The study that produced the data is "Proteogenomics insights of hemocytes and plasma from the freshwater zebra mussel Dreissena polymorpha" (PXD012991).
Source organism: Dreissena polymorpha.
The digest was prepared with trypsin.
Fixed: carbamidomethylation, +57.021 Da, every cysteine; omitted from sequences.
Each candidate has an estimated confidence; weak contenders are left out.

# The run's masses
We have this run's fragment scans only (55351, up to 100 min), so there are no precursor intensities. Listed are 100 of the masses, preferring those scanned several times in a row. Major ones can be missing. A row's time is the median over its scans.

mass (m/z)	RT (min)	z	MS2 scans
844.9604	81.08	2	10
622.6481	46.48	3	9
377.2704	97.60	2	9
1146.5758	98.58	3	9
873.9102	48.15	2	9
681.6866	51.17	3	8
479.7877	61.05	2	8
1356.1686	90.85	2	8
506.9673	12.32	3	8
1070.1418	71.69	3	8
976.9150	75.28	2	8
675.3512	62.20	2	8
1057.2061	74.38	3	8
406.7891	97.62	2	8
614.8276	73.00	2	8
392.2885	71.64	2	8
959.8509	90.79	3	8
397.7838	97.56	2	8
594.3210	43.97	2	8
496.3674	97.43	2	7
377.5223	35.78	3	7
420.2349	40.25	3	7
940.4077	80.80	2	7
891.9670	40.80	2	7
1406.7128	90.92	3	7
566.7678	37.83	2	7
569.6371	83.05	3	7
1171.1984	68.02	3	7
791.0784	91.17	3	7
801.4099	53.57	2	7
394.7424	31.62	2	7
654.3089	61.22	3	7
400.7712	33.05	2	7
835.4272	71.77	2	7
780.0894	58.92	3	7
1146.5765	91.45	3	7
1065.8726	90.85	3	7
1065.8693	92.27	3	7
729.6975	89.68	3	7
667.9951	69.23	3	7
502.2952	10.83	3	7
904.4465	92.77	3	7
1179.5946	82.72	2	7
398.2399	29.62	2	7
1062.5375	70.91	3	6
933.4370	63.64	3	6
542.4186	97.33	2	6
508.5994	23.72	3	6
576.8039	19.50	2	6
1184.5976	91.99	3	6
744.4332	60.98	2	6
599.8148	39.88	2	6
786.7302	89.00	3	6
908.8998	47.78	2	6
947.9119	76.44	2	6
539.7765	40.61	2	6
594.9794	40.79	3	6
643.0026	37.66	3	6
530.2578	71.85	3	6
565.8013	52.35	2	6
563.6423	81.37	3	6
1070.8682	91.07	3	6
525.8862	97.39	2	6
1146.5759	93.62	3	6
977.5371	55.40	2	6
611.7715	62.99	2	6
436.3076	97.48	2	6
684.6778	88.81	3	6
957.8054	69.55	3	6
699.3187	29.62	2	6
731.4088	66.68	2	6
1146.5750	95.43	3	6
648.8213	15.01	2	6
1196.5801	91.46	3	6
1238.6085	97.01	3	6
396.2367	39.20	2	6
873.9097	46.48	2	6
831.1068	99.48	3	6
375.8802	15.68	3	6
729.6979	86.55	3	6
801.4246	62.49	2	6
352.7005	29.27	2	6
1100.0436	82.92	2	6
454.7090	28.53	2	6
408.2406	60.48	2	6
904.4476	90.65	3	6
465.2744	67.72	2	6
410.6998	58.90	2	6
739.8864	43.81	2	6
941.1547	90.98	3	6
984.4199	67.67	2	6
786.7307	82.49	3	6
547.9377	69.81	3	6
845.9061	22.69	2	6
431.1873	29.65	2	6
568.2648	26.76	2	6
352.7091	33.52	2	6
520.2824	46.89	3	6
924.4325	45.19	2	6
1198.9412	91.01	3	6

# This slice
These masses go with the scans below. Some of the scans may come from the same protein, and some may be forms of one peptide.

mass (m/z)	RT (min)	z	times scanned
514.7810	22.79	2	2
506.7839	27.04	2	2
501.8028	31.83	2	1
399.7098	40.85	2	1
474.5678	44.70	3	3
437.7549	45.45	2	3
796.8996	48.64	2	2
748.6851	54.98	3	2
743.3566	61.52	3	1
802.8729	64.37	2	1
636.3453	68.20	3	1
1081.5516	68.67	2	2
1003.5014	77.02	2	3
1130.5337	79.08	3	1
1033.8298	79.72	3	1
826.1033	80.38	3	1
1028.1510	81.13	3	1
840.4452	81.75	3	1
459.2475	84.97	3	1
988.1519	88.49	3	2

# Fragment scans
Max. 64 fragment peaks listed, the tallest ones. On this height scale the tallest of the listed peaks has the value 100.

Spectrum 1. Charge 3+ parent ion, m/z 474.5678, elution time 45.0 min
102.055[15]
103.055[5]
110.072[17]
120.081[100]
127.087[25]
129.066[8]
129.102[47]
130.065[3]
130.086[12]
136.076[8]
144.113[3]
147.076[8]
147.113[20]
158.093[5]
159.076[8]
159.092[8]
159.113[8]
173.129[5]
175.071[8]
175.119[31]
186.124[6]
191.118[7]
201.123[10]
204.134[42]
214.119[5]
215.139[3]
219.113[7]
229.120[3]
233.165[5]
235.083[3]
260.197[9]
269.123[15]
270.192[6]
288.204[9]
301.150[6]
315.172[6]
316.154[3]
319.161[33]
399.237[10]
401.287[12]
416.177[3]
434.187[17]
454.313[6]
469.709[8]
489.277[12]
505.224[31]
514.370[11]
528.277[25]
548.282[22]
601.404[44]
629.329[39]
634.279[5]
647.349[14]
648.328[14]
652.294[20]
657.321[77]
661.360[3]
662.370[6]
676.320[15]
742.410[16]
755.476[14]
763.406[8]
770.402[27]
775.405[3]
Proposed sequence: RIEEELFADDGK
Match probability: 99%
Explained peaks: imm. E = 102.055, imm. F = 120.081, b2-NH3 2+ = 127.087, y1-H2O = 129.102, y1-NH3 = 130.086, y1 = 147.113, y2-H2O = 186.124, b3-H2O 2+ = 191.118, y2 = 204.134, internal FA = 219.113, b2 = 270.192, y3-H2O = 301.150, y3 = 319.161, b3 = 399.237, y4-H2O = 416.177, y4 = 434.187, y5 = 505.224, b4 = 528.277, a5 = 629.329, y6-H2O = 634.279, y6 = 652.294, b5 = 657.321, a6 = 742.410, b6 = 770.402

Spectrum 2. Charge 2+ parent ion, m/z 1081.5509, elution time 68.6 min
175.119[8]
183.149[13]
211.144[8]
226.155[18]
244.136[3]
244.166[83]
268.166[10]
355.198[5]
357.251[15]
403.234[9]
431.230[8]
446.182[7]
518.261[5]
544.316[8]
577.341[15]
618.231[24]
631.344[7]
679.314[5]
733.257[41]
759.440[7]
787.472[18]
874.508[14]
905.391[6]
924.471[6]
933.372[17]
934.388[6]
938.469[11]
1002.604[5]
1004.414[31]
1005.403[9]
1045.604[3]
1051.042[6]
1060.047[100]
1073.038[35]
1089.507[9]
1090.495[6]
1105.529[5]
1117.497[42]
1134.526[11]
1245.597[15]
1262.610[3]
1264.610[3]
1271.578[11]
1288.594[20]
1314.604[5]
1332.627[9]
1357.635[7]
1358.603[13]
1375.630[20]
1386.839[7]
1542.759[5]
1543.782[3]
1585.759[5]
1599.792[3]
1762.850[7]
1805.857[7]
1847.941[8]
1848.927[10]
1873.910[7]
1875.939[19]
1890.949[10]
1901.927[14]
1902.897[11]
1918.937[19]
Proposed sequence: RCEGDDSIAIK[Carbamyl]SPIGYLPK
Match probability: 90%
Explained peaks: internal PI-CO = 183.149, internal PI = 211.144, y2-H2O = 226.155, y2 = 244.166, internal PIG = 268.166, internal SPIG = 355.198, y3 = 357.251, internal PIGY = 431.230, b3 = 446.182, internal PIGYL = 544.316, y5 = 577.341, b5 = 618.231, b12-H2O 2+ = 679.314, b6 = 733.257, y7 = 787.472, y8 = 874.508, b8 = 933.372, b9 = 1004.414, y9 = 1045.604, prec-NH3 2+ = 1073.038, a10 = 1089.507, b10 = 1117.497, b11-NH3 = 1271.578, b11 = 1288.594, b12-H2O = 1357.635, b12-NH3 = 1358.603, b12 = 1375.630, b14 = 1585.759, b16 = 1805.857, a17 = 1890.949, b17-NH3 = 1901.927, b17 = 1918.937

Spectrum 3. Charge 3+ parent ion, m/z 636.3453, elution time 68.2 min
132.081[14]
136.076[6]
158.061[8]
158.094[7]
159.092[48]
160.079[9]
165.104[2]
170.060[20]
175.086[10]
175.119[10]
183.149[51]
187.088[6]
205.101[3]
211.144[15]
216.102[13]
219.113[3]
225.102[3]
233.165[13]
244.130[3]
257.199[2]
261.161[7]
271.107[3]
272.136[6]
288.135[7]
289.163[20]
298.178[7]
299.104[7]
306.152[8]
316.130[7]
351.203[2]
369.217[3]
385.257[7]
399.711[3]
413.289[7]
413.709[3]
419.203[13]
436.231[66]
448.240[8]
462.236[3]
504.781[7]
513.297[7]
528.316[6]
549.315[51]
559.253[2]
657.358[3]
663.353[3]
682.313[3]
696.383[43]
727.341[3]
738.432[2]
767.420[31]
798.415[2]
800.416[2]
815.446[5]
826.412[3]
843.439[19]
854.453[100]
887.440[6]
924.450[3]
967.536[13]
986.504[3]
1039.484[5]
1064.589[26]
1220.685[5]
Proposed sequence: WEDKKGVPISAFIFGGR
Match probability: 99%
Explained peaks: y1-NH3 = 158.094, imm. W = 159.092, y1 = 175.119, internal PI-CO = 183.149, internal PI = 211.144, internal AF = 219.113, internal FI-CO = 233.165, internal DK = 244.130, internal KK = 257.199, internal FI = 261.161, y3-NH3 = 272.136, a2 = 288.135, y3 = 289.163, internal PIS = 298.178, b2 = 316.130, internal KKGV = 413.289, b7-NH3 2+ = 413.709, y4-NH3 = 419.203, y4 = 436.231, b8-NH3 2+ = 462.236, y5 = 549.315, b4 = 559.253, y6 = 696.383, b6-NH3 = 727.341, y7 = 767.420, a7 = 815.446, b7-NH3 = 826.412, b7 = 843.439, y8 = 854.453, y9 = 967.536, y10 = 1064.589, y12 = 1220.685

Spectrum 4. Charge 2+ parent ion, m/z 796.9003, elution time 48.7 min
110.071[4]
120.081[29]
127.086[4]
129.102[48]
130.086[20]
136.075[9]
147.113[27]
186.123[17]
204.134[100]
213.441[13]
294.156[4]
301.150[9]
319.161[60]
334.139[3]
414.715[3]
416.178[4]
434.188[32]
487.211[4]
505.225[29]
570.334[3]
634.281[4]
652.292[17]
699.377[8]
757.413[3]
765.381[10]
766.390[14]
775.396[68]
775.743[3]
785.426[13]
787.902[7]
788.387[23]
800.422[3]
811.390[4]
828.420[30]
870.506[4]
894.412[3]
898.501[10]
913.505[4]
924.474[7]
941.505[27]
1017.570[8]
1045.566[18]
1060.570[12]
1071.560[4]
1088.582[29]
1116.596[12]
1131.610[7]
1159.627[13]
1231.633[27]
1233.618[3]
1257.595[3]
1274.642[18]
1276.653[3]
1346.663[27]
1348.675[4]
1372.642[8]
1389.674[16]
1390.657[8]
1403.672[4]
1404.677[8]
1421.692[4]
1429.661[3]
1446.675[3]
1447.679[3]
Compared with scan 1, the neutral mass is about 171.10 Da heavier. Recurring here: that scan's y1, y2, y3, y4, y5 and y6. Shifted by that mass: that scan's b3 to 570.334 (b4 here), b4 to 699.377 (b5 here), b5 to 828.420 (b6 here), b6 to 941.505 (b7 here).
Proposed sequence: K[Carbamyl]RIEEELFADDGK
Match probability: 80%
Not ruled out: [Carbamyl]-KRIEEELFADDGK, 10%
Explained peaks under the best match: imm. F = 120.081, y1-H2O = 129.102, y1-NH3 = 130.086, y1 = 147.113, y2-H2O = 186.123, y2 = 204.134, y3-H2O = 301.150, y3 = 319.161, internal FAD = 334.139, b6 2+ = 414.715, y4-H2O = 416.178, y4 = 434.188, y5-H2O = 487.211, y5 = 505.225, b4 = 570.334, y6-H2O = 634.281, y6 = 652.292, b5 = 699.377, y7 = 765.381, prec-H2O 2+ = 787.902, prec-NH3 2+ = 788.387, a6 = 800.422, b6-NH3 = 811.390, b6 = 828.420, y8 = 894.412, a7 = 913.505, b7-NH3 = 924.474, b7 = 941.505, b8-NH3 = 1071.560, b8 = 1088.582, a9 = 1131.610, b9 = 1159.627, b10-NH3 = 1257.595, b10 = 1274.642, b11-NH3 = 1372.642, b11 = 1389.674, y12-H2O = 1403.672, y12-NH3 = 1404.677, y12 = 1421.692, b12-NH3 = 1429.661, b12 = 1446.675, b12 13C = 1447.679

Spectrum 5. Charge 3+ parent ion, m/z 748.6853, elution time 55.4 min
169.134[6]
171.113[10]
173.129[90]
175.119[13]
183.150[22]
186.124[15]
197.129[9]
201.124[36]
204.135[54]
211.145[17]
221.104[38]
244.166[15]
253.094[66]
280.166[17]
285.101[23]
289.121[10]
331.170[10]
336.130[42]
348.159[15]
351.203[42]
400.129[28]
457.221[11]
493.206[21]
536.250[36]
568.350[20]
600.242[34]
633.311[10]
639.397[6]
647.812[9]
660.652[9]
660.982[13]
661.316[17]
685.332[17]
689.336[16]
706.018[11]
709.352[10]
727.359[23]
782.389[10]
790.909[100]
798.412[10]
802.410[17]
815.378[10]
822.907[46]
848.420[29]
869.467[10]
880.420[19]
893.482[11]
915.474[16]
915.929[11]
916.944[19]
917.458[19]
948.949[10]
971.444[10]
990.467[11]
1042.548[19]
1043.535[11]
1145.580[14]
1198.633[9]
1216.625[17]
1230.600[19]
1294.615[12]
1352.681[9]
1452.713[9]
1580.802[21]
Proposed sequence: SIM[Oxidation]HDPM[Oxidation]AMRPFLGYNFGK
Match probability: 55%
Not ruled out: SIM[Oxidation]HDPMAM[Oxidation]RPFLGYNFGK, 40%
Explained peaks under the best match: a2 = 173.129, y2-H2O = 186.124, b2 = 201.124, y2 = 204.135, b3 = 348.159, y3 = 351.203, internal M[Oxidation]HD = 400.129, b5-CH4SO = 536.250, b5 = 600.242, y6 = 685.332, y14-CH4SO 2+ = 790.909, y7 = 798.412, y14 2+ = 822.907, y15-CH4SO 2+ = 848.420, y15 2+ = 880.420, y16 2+ = 948.949, y9 = 1042.548, y10 = 1198.633, y14-CH4SO = 1580.802

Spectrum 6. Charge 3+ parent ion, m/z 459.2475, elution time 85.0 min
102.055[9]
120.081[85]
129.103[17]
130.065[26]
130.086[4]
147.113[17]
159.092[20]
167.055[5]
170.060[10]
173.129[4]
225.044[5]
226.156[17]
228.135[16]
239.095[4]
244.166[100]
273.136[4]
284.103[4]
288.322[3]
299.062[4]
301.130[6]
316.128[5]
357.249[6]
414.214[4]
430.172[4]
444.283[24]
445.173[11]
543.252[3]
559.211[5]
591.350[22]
Proposed sequence: INWEELFSLPK
Match probability: 99%
Explained peaks: imm. E = 102.055, imm. F = 120.081, y1-H2O = 129.103, y1-NH3 = 130.086, y1 = 147.113, imm. W = 159.092, y2-H2O = 226.156, b2 = 228.135, y2 = 244.166, internal NW-CO = 273.136, internal NW = 301.130, internal WE = 316.128, y3 = 357.249, b3 = 414.214, internal NWE = 430.172, y4 = 444.283, internal WEE = 445.173, b4 = 543.252, internal NWEE = 559.211, y5 = 591.350

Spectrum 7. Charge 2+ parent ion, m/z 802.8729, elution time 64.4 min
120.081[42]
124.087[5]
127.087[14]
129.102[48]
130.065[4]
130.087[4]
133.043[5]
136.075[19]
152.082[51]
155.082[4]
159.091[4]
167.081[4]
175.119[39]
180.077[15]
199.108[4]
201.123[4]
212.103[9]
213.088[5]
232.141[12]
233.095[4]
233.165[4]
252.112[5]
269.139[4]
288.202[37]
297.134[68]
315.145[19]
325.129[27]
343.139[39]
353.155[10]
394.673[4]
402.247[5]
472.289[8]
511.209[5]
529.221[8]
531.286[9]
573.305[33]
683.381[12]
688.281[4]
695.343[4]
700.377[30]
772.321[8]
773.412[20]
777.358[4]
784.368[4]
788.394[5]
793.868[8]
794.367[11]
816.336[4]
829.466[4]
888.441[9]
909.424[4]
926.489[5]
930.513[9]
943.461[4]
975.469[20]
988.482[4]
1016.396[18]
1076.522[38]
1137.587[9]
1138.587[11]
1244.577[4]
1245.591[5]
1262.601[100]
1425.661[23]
Proposed sequence: [Acetyl]-HYWTSDIEENIR
Match probability: 85%
Not ruled out: something else, 15%
Explained peaks: imm. Y = 136.075, a1 = 152.082, imm. W = 159.091, y1 = 175.119, b1 = 180.077, y2 = 288.202, a2 = 315.145, b2-H2O = 325.129, b2 = 343.139, y3 = 402.247, b3-H2O = 511.209, b3 = 529.221, y4 = 531.286, y6 = 773.412, prec-H2O 2+ = 793.868, prec-NH3 2+ = 794.367, y7 = 888.441, y8 = 975.469, y9 = 1076.522, y10-H2O = 1244.577, y10-NH3 = 1245.591, y10 = 1262.601, y11 = 1425.661

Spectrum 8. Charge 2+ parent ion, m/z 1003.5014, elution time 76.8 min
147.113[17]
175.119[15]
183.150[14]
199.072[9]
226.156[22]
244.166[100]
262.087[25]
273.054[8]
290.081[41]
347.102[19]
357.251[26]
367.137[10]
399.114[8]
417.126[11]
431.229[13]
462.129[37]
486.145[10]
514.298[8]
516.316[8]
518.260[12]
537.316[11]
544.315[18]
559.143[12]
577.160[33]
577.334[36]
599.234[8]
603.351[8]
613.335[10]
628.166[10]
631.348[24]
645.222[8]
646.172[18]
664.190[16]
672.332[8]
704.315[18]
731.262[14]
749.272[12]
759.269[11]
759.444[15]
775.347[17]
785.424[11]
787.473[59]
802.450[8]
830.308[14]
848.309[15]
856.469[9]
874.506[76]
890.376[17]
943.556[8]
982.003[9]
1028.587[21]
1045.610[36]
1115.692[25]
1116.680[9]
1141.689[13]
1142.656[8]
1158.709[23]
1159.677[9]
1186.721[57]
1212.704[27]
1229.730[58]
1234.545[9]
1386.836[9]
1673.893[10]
Compared with scan 2, the neutral mass is about 156.10 Da lighter. Shared peaks include scan 2's y2, y3, y5, y7, y8 and y9. Moved by the same mass: scan 2's b3 to 290.081 (b2 here), b5 to 462.129 (b4 here), b6 to 577.160 (b5 here), b9 to 848.309 (b8 here).
Proposed sequence: CEGDDSIAIK[Carbamyl]SPIGYLPK
Match probability: 90%
Explained peaks: y1 = 147.113, y2-H2O = 226.156, y2 = 244.166, a2 = 262.087, b2 = 290.081, b3 = 347.102, y3 = 357.251, internal EGDD = 417.126, internal PIGY = 431.229, b4 = 462.129, y9-H2O 2+ = 514.298, internal PIGYL = 544.315, b5-H2O = 559.143, b5 = 577.160, y5 = 577.334, b6-H2O = 646.172, b6 = 664.190, b7-H2O = 759.269, y7 = 787.473, b8-H2O = 830.308, b8 = 848.309, y8 = 874.506, y9-NH3 = 1028.587, y9 = 1045.610, y11-NH3 = 1212.704, y11 = 1229.730

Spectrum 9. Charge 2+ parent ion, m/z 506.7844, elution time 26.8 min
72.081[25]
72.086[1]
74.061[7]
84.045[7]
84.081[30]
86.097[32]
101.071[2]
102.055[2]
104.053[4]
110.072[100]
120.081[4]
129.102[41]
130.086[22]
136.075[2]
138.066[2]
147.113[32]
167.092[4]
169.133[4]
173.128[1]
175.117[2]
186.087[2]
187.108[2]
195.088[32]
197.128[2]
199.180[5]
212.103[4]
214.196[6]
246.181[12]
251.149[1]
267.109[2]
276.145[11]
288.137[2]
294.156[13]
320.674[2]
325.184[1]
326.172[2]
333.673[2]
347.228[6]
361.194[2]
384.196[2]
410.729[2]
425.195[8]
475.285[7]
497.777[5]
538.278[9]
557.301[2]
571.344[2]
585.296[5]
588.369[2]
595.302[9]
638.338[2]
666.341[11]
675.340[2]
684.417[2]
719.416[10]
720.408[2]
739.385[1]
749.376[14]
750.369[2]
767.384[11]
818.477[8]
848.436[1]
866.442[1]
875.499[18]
Proposed sequence: HGVMIGATVK
Match probability: 99%
Explained peaks: imm. V = 72.081, imm. T = 74.061, imm. K-NH3 = 84.081, imm. L/I = 86.097, imm. M = 104.053, imm. H = 110.072, y1-H2O = 129.102, y1-NH3 = 130.086, y1 = 147.113, a2 = 167.092, b2 = 195.088, y2 = 246.181, b3-H2O = 276.145, internal GVM = 288.137, b3 = 294.156, b7 2+ = 333.673, y3 = 347.228, b8 2+ = 384.196, b4 = 425.195, y5 = 475.285, prec-H2O 2+ = 497.777, b5 = 538.278, y6-NH3 = 571.344, y6 = 588.369, b6 = 595.302, b7 = 666.341, y7 = 719.416, a8 = 739.385, b8-H2O = 749.376, b8 = 767.384, y8 = 818.477, b9-H2O = 848.436, b9 = 866.442, y9 = 875.499

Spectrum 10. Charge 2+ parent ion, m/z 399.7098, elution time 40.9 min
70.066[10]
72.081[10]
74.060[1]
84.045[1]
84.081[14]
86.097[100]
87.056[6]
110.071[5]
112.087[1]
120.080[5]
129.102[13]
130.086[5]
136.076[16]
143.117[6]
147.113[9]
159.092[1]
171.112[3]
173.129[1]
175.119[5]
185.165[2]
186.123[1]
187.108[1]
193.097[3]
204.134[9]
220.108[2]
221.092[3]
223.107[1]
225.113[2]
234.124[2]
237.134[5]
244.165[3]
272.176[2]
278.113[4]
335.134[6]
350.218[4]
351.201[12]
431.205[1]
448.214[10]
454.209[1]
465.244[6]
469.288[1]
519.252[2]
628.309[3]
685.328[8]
Proposed sequence: LGYNFGK
Match probability: 99%
Explained peaks: imm. K-NH3 = 84.081, imm. L/I = 86.097, imm. N = 87.056, imm. F = 120.080, y1-H2O = 129.102, y1-NH3 = 130.086, imm. Y = 136.076, a2 = 143.117, y1 = 147.113, b2 = 171.112, y2-H2O = 186.123, y2-NH3 = 187.108, internal GY-CO = 193.097, y2 = 204.134, internal GY = 221.092, internal YN = 278.113, internal GYN = 335.134, y3 = 351.201, b4 = 448.214, y4 = 465.244, y5 = 628.309, y6 = 685.328

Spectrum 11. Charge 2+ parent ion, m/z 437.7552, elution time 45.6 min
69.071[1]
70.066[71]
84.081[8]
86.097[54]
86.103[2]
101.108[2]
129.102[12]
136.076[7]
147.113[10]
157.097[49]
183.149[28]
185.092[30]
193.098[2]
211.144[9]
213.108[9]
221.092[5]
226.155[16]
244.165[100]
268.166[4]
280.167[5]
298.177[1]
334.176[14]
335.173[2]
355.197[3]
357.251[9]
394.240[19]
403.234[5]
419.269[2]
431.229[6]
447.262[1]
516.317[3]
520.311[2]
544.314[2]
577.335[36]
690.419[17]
Relative to scan 8, the neutral mass is about 1131.49 Da lighter. Recurring here: that scan's y1, y2, y3 and y5.
Proposed sequence: SPIGYLPK
Match probability: 99%
Explained peaks: imm. P = 70.066, imm. K-NH3 = 84.081, imm. L/I = 86.097, imm. K = 101.108, y1-H2O = 129.102, imm. Y = 136.076, y1 = 147.113, a2 = 157.097, internal PI-CO = 183.149, b2 = 185.092, internal GY-CO = 193.098, internal PI = 211.144, internal GY = 221.092, y2-H2O = 226.155, y2 = 244.165, internal PIG = 268.166, b3-H2O = 280.167, b3 = 298.177, internal IGY = 334.176, b4 = 355.197, y3 = 357.251, y7 2+ = 394.240, internal PIGY = 431.229, internal IGYL = 447.262, y4 = 520.311, internal PIGYL = 544.314, y5 = 577.335, y6 = 690.419

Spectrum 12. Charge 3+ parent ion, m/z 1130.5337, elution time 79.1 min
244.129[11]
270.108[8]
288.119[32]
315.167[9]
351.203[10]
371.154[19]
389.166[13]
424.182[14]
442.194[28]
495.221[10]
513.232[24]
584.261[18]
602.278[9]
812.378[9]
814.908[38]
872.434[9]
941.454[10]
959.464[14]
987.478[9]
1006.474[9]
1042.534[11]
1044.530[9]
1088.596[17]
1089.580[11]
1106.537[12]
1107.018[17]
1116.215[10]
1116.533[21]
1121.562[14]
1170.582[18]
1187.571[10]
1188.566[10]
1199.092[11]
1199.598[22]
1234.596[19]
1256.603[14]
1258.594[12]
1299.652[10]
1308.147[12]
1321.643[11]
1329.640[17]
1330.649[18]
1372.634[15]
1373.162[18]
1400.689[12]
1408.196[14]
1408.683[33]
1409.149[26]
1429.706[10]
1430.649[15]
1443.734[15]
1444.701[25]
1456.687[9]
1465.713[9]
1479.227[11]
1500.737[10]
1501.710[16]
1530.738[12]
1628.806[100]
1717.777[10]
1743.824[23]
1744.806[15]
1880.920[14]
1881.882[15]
Proposed sequence: SEATAAAEFAGK[Formyl]SIM[Oxidation]HDPMAMRPFLGYNFGK
Match probability: 20%
Not ruled out: SEATAAAEFAGKS[Formyl]IM[Oxidation]HDPMAMRPFLGYNFGK, 15%; something else, 65%
Explained peaks under the best match: internal K[Formyl]S = 244.129, b3-H2O = 270.108, b3 = 288.119, internal ATAA = 315.167, y3 = 351.203, b4-H2O = 371.154, b4 = 389.166, b5-H2O = 442.194, b6-H2O = 513.232, b7-H2O = 584.261, b7 = 602.278, y14 2+ = 814.908, y15 2+ = 872.434, y9 = 1042.534, y22 2+ = 1256.603, y23-NH3 2+ = 1321.643, b26-H2O 2+ = 1372.634, y26-H2O 2+ = 1456.687, y26 2+ = 1465.713, y14 = 1628.806, y15 = 1743.824, y16 = 1880.920

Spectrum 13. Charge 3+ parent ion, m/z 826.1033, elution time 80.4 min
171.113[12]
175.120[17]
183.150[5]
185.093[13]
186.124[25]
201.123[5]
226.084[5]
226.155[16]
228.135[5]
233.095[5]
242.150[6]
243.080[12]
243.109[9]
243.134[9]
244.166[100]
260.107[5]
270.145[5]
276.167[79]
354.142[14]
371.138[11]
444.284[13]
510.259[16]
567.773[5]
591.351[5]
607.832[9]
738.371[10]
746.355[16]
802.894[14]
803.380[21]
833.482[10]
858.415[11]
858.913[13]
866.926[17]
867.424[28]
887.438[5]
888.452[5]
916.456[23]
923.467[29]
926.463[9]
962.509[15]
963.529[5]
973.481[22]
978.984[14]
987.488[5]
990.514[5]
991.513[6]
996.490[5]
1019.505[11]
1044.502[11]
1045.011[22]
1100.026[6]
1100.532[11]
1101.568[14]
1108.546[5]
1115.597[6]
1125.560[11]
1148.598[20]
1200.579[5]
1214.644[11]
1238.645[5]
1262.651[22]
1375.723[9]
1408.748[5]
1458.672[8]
Compared with scan 6, the neutral mass is about 1100.57 Da heavier. Shared peaks include that scan's y2, y4 and y5.
Proposed sequence: KGSINMDGLGKINWEELFSLPK
Match probability: 99%
Explained peaks: b2 = 186.124, y2-H2O = 226.155, internal GLG = 228.135, y2 = 244.166, y4 = 444.284, y5 = 591.351, b12 2+ = 607.832, b7 = 746.355, b8 = 803.380, y7 = 833.482, b9 = 916.456, y8 = 962.509, b10 = 973.481, b11 = 1101.568, b20-NH3 2+ = 1108.546, y9 = 1148.598, b12 = 1214.644, prec 2+ = 1238.645, y10 = 1262.651, y11 = 1375.723

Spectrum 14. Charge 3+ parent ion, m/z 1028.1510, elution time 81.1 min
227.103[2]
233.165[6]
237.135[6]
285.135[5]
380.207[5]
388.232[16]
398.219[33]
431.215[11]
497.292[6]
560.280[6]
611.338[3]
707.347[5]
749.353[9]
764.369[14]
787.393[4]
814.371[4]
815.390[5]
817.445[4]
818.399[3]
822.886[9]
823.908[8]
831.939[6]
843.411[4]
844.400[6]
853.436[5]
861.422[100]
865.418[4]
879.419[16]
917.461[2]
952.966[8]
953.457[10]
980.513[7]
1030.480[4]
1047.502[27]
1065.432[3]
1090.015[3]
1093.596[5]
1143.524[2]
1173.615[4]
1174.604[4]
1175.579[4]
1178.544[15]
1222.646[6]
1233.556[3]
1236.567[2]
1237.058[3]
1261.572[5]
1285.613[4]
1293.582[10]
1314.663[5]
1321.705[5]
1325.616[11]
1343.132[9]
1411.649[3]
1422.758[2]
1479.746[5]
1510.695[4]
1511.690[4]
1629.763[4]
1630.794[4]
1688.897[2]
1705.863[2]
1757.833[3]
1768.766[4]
Proposed sequence: IFHVNWFRVDEEGQFMWPGFGDNVR
Match probability: 99%
Explained peaks: a2 = 233.165, internal HV = 237.135, internal FH = 285.135, b3-H2O = 380.207, y3 = 388.232, b3 = 398.219, y8 2+ = 431.215, b4 = 497.292, y5 = 560.280, b5 = 611.338, y6 = 707.347, y7 = 764.369, b13 2+ = 815.390, y8-H2O = 843.411, y8-NH3 = 844.400, y8 = 861.422, b14 2+ = 879.419, b15 2+ = 952.966, y9-NH3 = 1030.480, y9 = 1047.502, y19 2+ = 1143.524, y10 = 1178.544, y20 2+ = 1236.567, y20 2+ 13C = 1237.058, y21 2+ = 1293.582, b10 = 1314.663, y11 = 1325.616, y22 2+ = 1343.132, y23 2+ = 1411.649, y13 = 1510.695, y13 13C = 1511.690, b13 = 1629.763, b14 = 1757.833, y15 = 1768.766

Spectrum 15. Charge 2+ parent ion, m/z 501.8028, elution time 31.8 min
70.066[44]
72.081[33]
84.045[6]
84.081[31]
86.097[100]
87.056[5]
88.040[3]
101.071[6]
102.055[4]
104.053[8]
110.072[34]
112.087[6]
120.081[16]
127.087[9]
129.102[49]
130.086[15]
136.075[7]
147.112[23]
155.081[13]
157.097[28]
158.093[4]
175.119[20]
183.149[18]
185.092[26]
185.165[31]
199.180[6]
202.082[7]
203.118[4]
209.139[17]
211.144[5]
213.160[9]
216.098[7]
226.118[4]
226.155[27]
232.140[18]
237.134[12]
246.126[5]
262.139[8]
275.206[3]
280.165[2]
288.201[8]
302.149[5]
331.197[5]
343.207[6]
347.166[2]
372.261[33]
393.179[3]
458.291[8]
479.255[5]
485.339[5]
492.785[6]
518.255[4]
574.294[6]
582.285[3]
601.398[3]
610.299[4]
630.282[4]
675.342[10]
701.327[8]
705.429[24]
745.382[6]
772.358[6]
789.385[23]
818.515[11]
Compared with scan 11, this peptide measures about 128.10 Da heavier. Shared peaks include that scan's b2 and y1. Moved by the same mass, divided by the ion's charge: scan 11's y2 to 372.261 (y3 here), y3 to 485.339 (y4 here), y5 to 705.429 (y6 here), y6 to 818.515 (y7 here), y7 2+ to 458.291 (y8 2+ here).
Proposed sequence: SPIGYLPKK
Match probability: 99%
Explained peaks: imm. P = 70.066, imm. K-NH3 = 84.081, imm. L/I = 86.097, y1-H2O = 129.102, y1-NH3 = 130.086, imm. Y = 136.075, y1 = 147.112, a2 = 157.097, b2 = 185.092, y2 = 275.206, b3-H2O = 280.165, y3 = 372.261, y8 2+ = 458.291, y4 = 485.339, b5 = 518.255, y6 = 705.429, y7 = 818.515

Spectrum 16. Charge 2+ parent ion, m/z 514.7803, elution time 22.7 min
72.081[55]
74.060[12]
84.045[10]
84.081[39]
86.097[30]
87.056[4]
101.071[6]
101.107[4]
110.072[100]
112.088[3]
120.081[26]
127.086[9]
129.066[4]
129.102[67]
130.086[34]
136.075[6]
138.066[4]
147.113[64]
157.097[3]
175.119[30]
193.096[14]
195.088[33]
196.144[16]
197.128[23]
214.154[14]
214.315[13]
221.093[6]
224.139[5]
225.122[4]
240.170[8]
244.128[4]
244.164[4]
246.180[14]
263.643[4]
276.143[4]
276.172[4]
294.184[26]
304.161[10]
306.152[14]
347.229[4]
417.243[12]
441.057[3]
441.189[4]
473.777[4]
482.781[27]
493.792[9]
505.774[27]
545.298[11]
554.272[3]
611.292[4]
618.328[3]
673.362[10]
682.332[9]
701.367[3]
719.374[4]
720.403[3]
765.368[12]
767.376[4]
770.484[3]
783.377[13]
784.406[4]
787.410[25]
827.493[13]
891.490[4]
Against scan 9, this peptide measures about 15.99 Da heavier. Recurring here: scan 9's b2, y1, y2 and y3. Moved by the same mass: that scan's b4 to 441.189, b5 to 554.272, b6 to 611.292, b7 to 682.332, b8 to 783.377.
Proposed sequence: HGVM[Oxidation]IGATVK
Match probability: 99%
Explained peaks: imm. V = 72.081, imm. T = 74.060, imm. K-NH3 = 84.081, imm. L/I = 86.097, internal GA-CO = 101.071, imm. K = 101.107, imm. H = 110.072, internal GA = 129.066, y1-H2O = 129.102, y1-NH3 = 130.086, y1 = 147.113, internal GV = 157.097, b2 = 195.088, y2 = 246.180, b3-H2O = 276.143, b6 2+ = 306.152, y3 = 347.229, b4 = 441.189, prec-CH4SO 2+ = 482.781, prec-H2O 2+ = 505.774, b5 = 554.272, b6 = 611.292, b7 = 682.332, b8-H2O = 765.368, b8 = 783.377, y9-CH4SO = 827.493, y9 = 891.490

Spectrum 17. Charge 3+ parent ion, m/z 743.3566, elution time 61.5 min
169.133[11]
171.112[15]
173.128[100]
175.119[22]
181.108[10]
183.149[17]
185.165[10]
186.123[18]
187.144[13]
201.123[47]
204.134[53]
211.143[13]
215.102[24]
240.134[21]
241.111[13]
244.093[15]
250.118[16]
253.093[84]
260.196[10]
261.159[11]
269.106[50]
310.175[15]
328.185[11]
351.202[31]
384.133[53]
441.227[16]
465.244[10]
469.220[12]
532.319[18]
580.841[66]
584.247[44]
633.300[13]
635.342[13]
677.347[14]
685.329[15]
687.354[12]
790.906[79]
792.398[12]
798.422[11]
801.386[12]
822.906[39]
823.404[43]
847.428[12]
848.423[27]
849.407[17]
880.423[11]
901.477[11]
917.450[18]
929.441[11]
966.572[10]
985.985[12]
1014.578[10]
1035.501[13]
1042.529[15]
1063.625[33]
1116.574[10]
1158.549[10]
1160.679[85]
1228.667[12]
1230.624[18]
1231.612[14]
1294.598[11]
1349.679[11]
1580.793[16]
Proposed sequence: SIMHDPM[Oxidation]AMRPFLGYNFGK
Match probability: 50%
Not ruled out: SIMHDPMAM[Oxidation]RPFLGYNFGK, 50%
Explained peaks under the best match: a2 = 173.128, y2-H2O = 186.123, b2 = 201.123, y2 = 204.134, y3 = 351.202, internal MHD = 384.133, a4 = 441.227, y4 = 465.244, b4 = 469.220, b5 = 584.247, y6 = 685.329, y14-CH4SO 2+ = 790.906, y7 = 798.422, y14 2+ = 822.906, y14 2+ 13C = 823.404, y15-CH4SO 2+ = 848.423, y15 2+ = 880.423, y9 = 1042.529, y14-CH4SO = 1580.793

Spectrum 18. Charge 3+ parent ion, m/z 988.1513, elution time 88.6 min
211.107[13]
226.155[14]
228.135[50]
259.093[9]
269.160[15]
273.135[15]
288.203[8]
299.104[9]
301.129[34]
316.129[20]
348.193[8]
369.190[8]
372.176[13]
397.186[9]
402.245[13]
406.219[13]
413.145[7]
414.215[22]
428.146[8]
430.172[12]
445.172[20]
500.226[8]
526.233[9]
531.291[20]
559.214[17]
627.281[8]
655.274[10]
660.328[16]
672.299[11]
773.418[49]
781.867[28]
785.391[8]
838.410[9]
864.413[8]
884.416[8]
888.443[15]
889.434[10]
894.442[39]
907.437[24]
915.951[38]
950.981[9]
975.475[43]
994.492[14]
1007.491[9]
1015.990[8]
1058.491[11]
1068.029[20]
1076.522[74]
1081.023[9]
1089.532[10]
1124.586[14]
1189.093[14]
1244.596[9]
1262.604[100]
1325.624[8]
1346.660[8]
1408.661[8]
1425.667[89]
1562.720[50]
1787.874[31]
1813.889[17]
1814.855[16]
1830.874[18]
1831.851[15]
Proposed sequence: no peptide assigned

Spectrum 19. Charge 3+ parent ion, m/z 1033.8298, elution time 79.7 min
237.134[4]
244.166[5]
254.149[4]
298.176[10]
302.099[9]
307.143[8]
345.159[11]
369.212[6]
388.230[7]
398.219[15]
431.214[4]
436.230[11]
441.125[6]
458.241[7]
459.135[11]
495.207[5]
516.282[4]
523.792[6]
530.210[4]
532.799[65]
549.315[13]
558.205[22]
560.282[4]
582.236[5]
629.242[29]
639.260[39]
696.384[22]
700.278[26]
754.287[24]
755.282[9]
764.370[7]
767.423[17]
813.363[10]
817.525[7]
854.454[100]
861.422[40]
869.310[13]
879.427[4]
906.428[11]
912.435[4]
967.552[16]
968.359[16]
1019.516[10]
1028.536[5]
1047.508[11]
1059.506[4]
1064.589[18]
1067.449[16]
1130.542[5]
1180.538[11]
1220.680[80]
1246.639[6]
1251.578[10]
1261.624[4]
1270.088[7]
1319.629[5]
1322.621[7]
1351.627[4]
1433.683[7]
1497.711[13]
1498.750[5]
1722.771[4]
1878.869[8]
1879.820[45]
Proposed sequence: IFHVNWFRVDEEGQFM[Oxidation]WPGFGDNVR at M+1
Match probability: 90%
Explained peaks: y3 = 388.230, b3 = 398.219, y8 2+ = 431.214, y5 = 560.282, y7 = 764.370, y8 = 861.422, b14 2+ = 879.427, y9 = 1047.508, y10-CH4SO = 1130.542, b20 2+ = 1270.088

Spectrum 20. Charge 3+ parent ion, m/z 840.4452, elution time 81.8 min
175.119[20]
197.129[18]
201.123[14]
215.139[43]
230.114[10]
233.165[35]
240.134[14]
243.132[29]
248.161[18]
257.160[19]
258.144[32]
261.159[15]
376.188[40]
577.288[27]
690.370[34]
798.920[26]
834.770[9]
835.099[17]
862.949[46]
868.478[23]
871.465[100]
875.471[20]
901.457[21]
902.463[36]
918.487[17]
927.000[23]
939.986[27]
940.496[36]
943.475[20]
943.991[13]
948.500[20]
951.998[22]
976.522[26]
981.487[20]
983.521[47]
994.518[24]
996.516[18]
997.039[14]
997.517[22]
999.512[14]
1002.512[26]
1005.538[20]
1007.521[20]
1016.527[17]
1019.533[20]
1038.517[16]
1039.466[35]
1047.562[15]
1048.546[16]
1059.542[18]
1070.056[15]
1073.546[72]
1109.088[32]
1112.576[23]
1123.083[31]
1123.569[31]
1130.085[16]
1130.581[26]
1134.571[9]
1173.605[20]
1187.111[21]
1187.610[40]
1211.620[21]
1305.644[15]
Proposed sequence: FLDLQVGEDLPQAIRDELAVQK with a sodium ion in place of a proton (+21.982 Da); the site is not settled
Match probability: 40%
Not ruled out: something else, 60%
Explained peaks: a2 = 233.165, y2-H2O = 257.160, y2-NH3 = 258.144, b2 = 261.159, b3 = 376.188, prec-NH3 3+ = 834.770, prec-NH3 3+ 13C = 835.099, b8 = 902.463, y17-NH3 2+ = 943.475, y17 2+ = 951.998, b17 2+ = 981.487, y18-NH3 2+ = 1007.521, b9 = 1039.466, b19 2+ = 1073.546, b20 2+ = 1123.083, y20 2+ = 1130.085, y20 2+ 13C = 1130.581, b21 2+ = 1187.111, b21 2+ 13C = 1187.610

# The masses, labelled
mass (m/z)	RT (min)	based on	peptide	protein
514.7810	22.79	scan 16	HGVM[Oxidation]IGATVK	phosphoenolpyruvate carboxykinase (GTP) (A0A9D4E6I1)
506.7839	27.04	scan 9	HGVMIGATVK	phosphoenolpyruvate carboxykinase (GTP) (A0A9D4E6I1)
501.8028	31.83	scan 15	SPIGYLPKK	phosphoenolpyruvate carboxykinase (GTP) (A0A9D4E6I1)
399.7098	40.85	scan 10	LGYNFGK	phosphoenolpyruvate carboxykinase (GTP) (A0A9D4E6I1)
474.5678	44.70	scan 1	RIEEELFADDGK	phosphoenolpyruvate carboxykinase (GTP) (A0A9D4E6I1)
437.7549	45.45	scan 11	SPIGYLPK	phosphoenolpyruvate carboxykinase (GTP) (A0A9D4E6I1)
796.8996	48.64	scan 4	K[Carbamyl]RIEEELFADDGK (site uncertain)	phosphoenolpyruvate carboxykinase (GTP) (A0A9D4E6I1)
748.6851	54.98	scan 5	SIM[Oxidation]HDPM[Oxidation]AMRPFLGYNFGK (site uncertain)	phosphoenolpyruvate carboxykinase (GTP) (A0A9D4E6I1)
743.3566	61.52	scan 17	SIMHDPM[Oxidation]AMRPFLGYNFGK (site uncertain)	phosphoenolpyruvate carboxykinase (GTP) (A0A9D4E6I1)
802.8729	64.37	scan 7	[Acetyl]-HYWTSDIEENIR	phosphoenolpyruvate carboxykinase (GTP) (A0A9D4E6I1)
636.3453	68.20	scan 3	WEDKKGVPISAFIFGGR	phosphoenolpyruvate carboxykinase (GTP) (A0A9D4E6I1)
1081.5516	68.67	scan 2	RCEGDDSIAIK[Carbamyl]SPIGYLPK	phosphoenolpyruvate carboxykinase (GTP) (A0A9D4E6I1)
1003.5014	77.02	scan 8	CEGDDSIAIK[Carbamyl]SPIGYLPK	phosphoenolpyruvate carboxykinase (GTP) (A0A9D4E6I1)
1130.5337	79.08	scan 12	SEATAAAEFAGK[Formyl]SIM[Oxidation]HDPMAMRPFLGYNFGK (only a guess)	phosphoenolpyruvate carboxykinase (GTP) (A0A9D4E6I1), if the peptide is right
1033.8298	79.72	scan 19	IFHVNWFRVDEEGQFM[Oxidation]WPGFGDNVR at M+1	phosphoenolpyruvate carboxykinase (GTP) (A0A9D4E6I1)
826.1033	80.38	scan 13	KGSINMDGLGKINWEELFSLPK	phosphoenolpyruvate carboxykinase (GTP) (A0A9D4E6I1)
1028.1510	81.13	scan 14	IFHVNWFRVDEEGQFMWPGFGDNVR	phosphoenolpyruvate carboxykinase (GTP) (A0A9D4E6I1)
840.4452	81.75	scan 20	FLDLQVGEDLPQAIRDELAVQK and a sodium ion in place of a proton (+21.982 Da), position not fixed by the fragments (only a guess)	phosphoenolpyruvate carboxykinase (GTP) (A0A9D4E6I1), if the peptide is right
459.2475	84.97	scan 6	INWEELFSLPK	phosphoenolpyruvate carboxykinase (GTP) (A0A9D4E6I1)
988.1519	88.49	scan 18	unknown	-

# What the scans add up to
- Scans 1, 2, 3, 4, 5, 6, 7, 8, 9, 10, 11, 13, 14, 15, 16, 17 and 19: 14 peptides of phosphoenolpyruvate carboxykinase (GTP) (DPMN_174514, A0A9D4E6I1). These scans cover residues 441-457, 473-482, 495-513, 531-555, 563-615 and 638-650 of its 650 residues. Scans 12 and 20 may belong here too.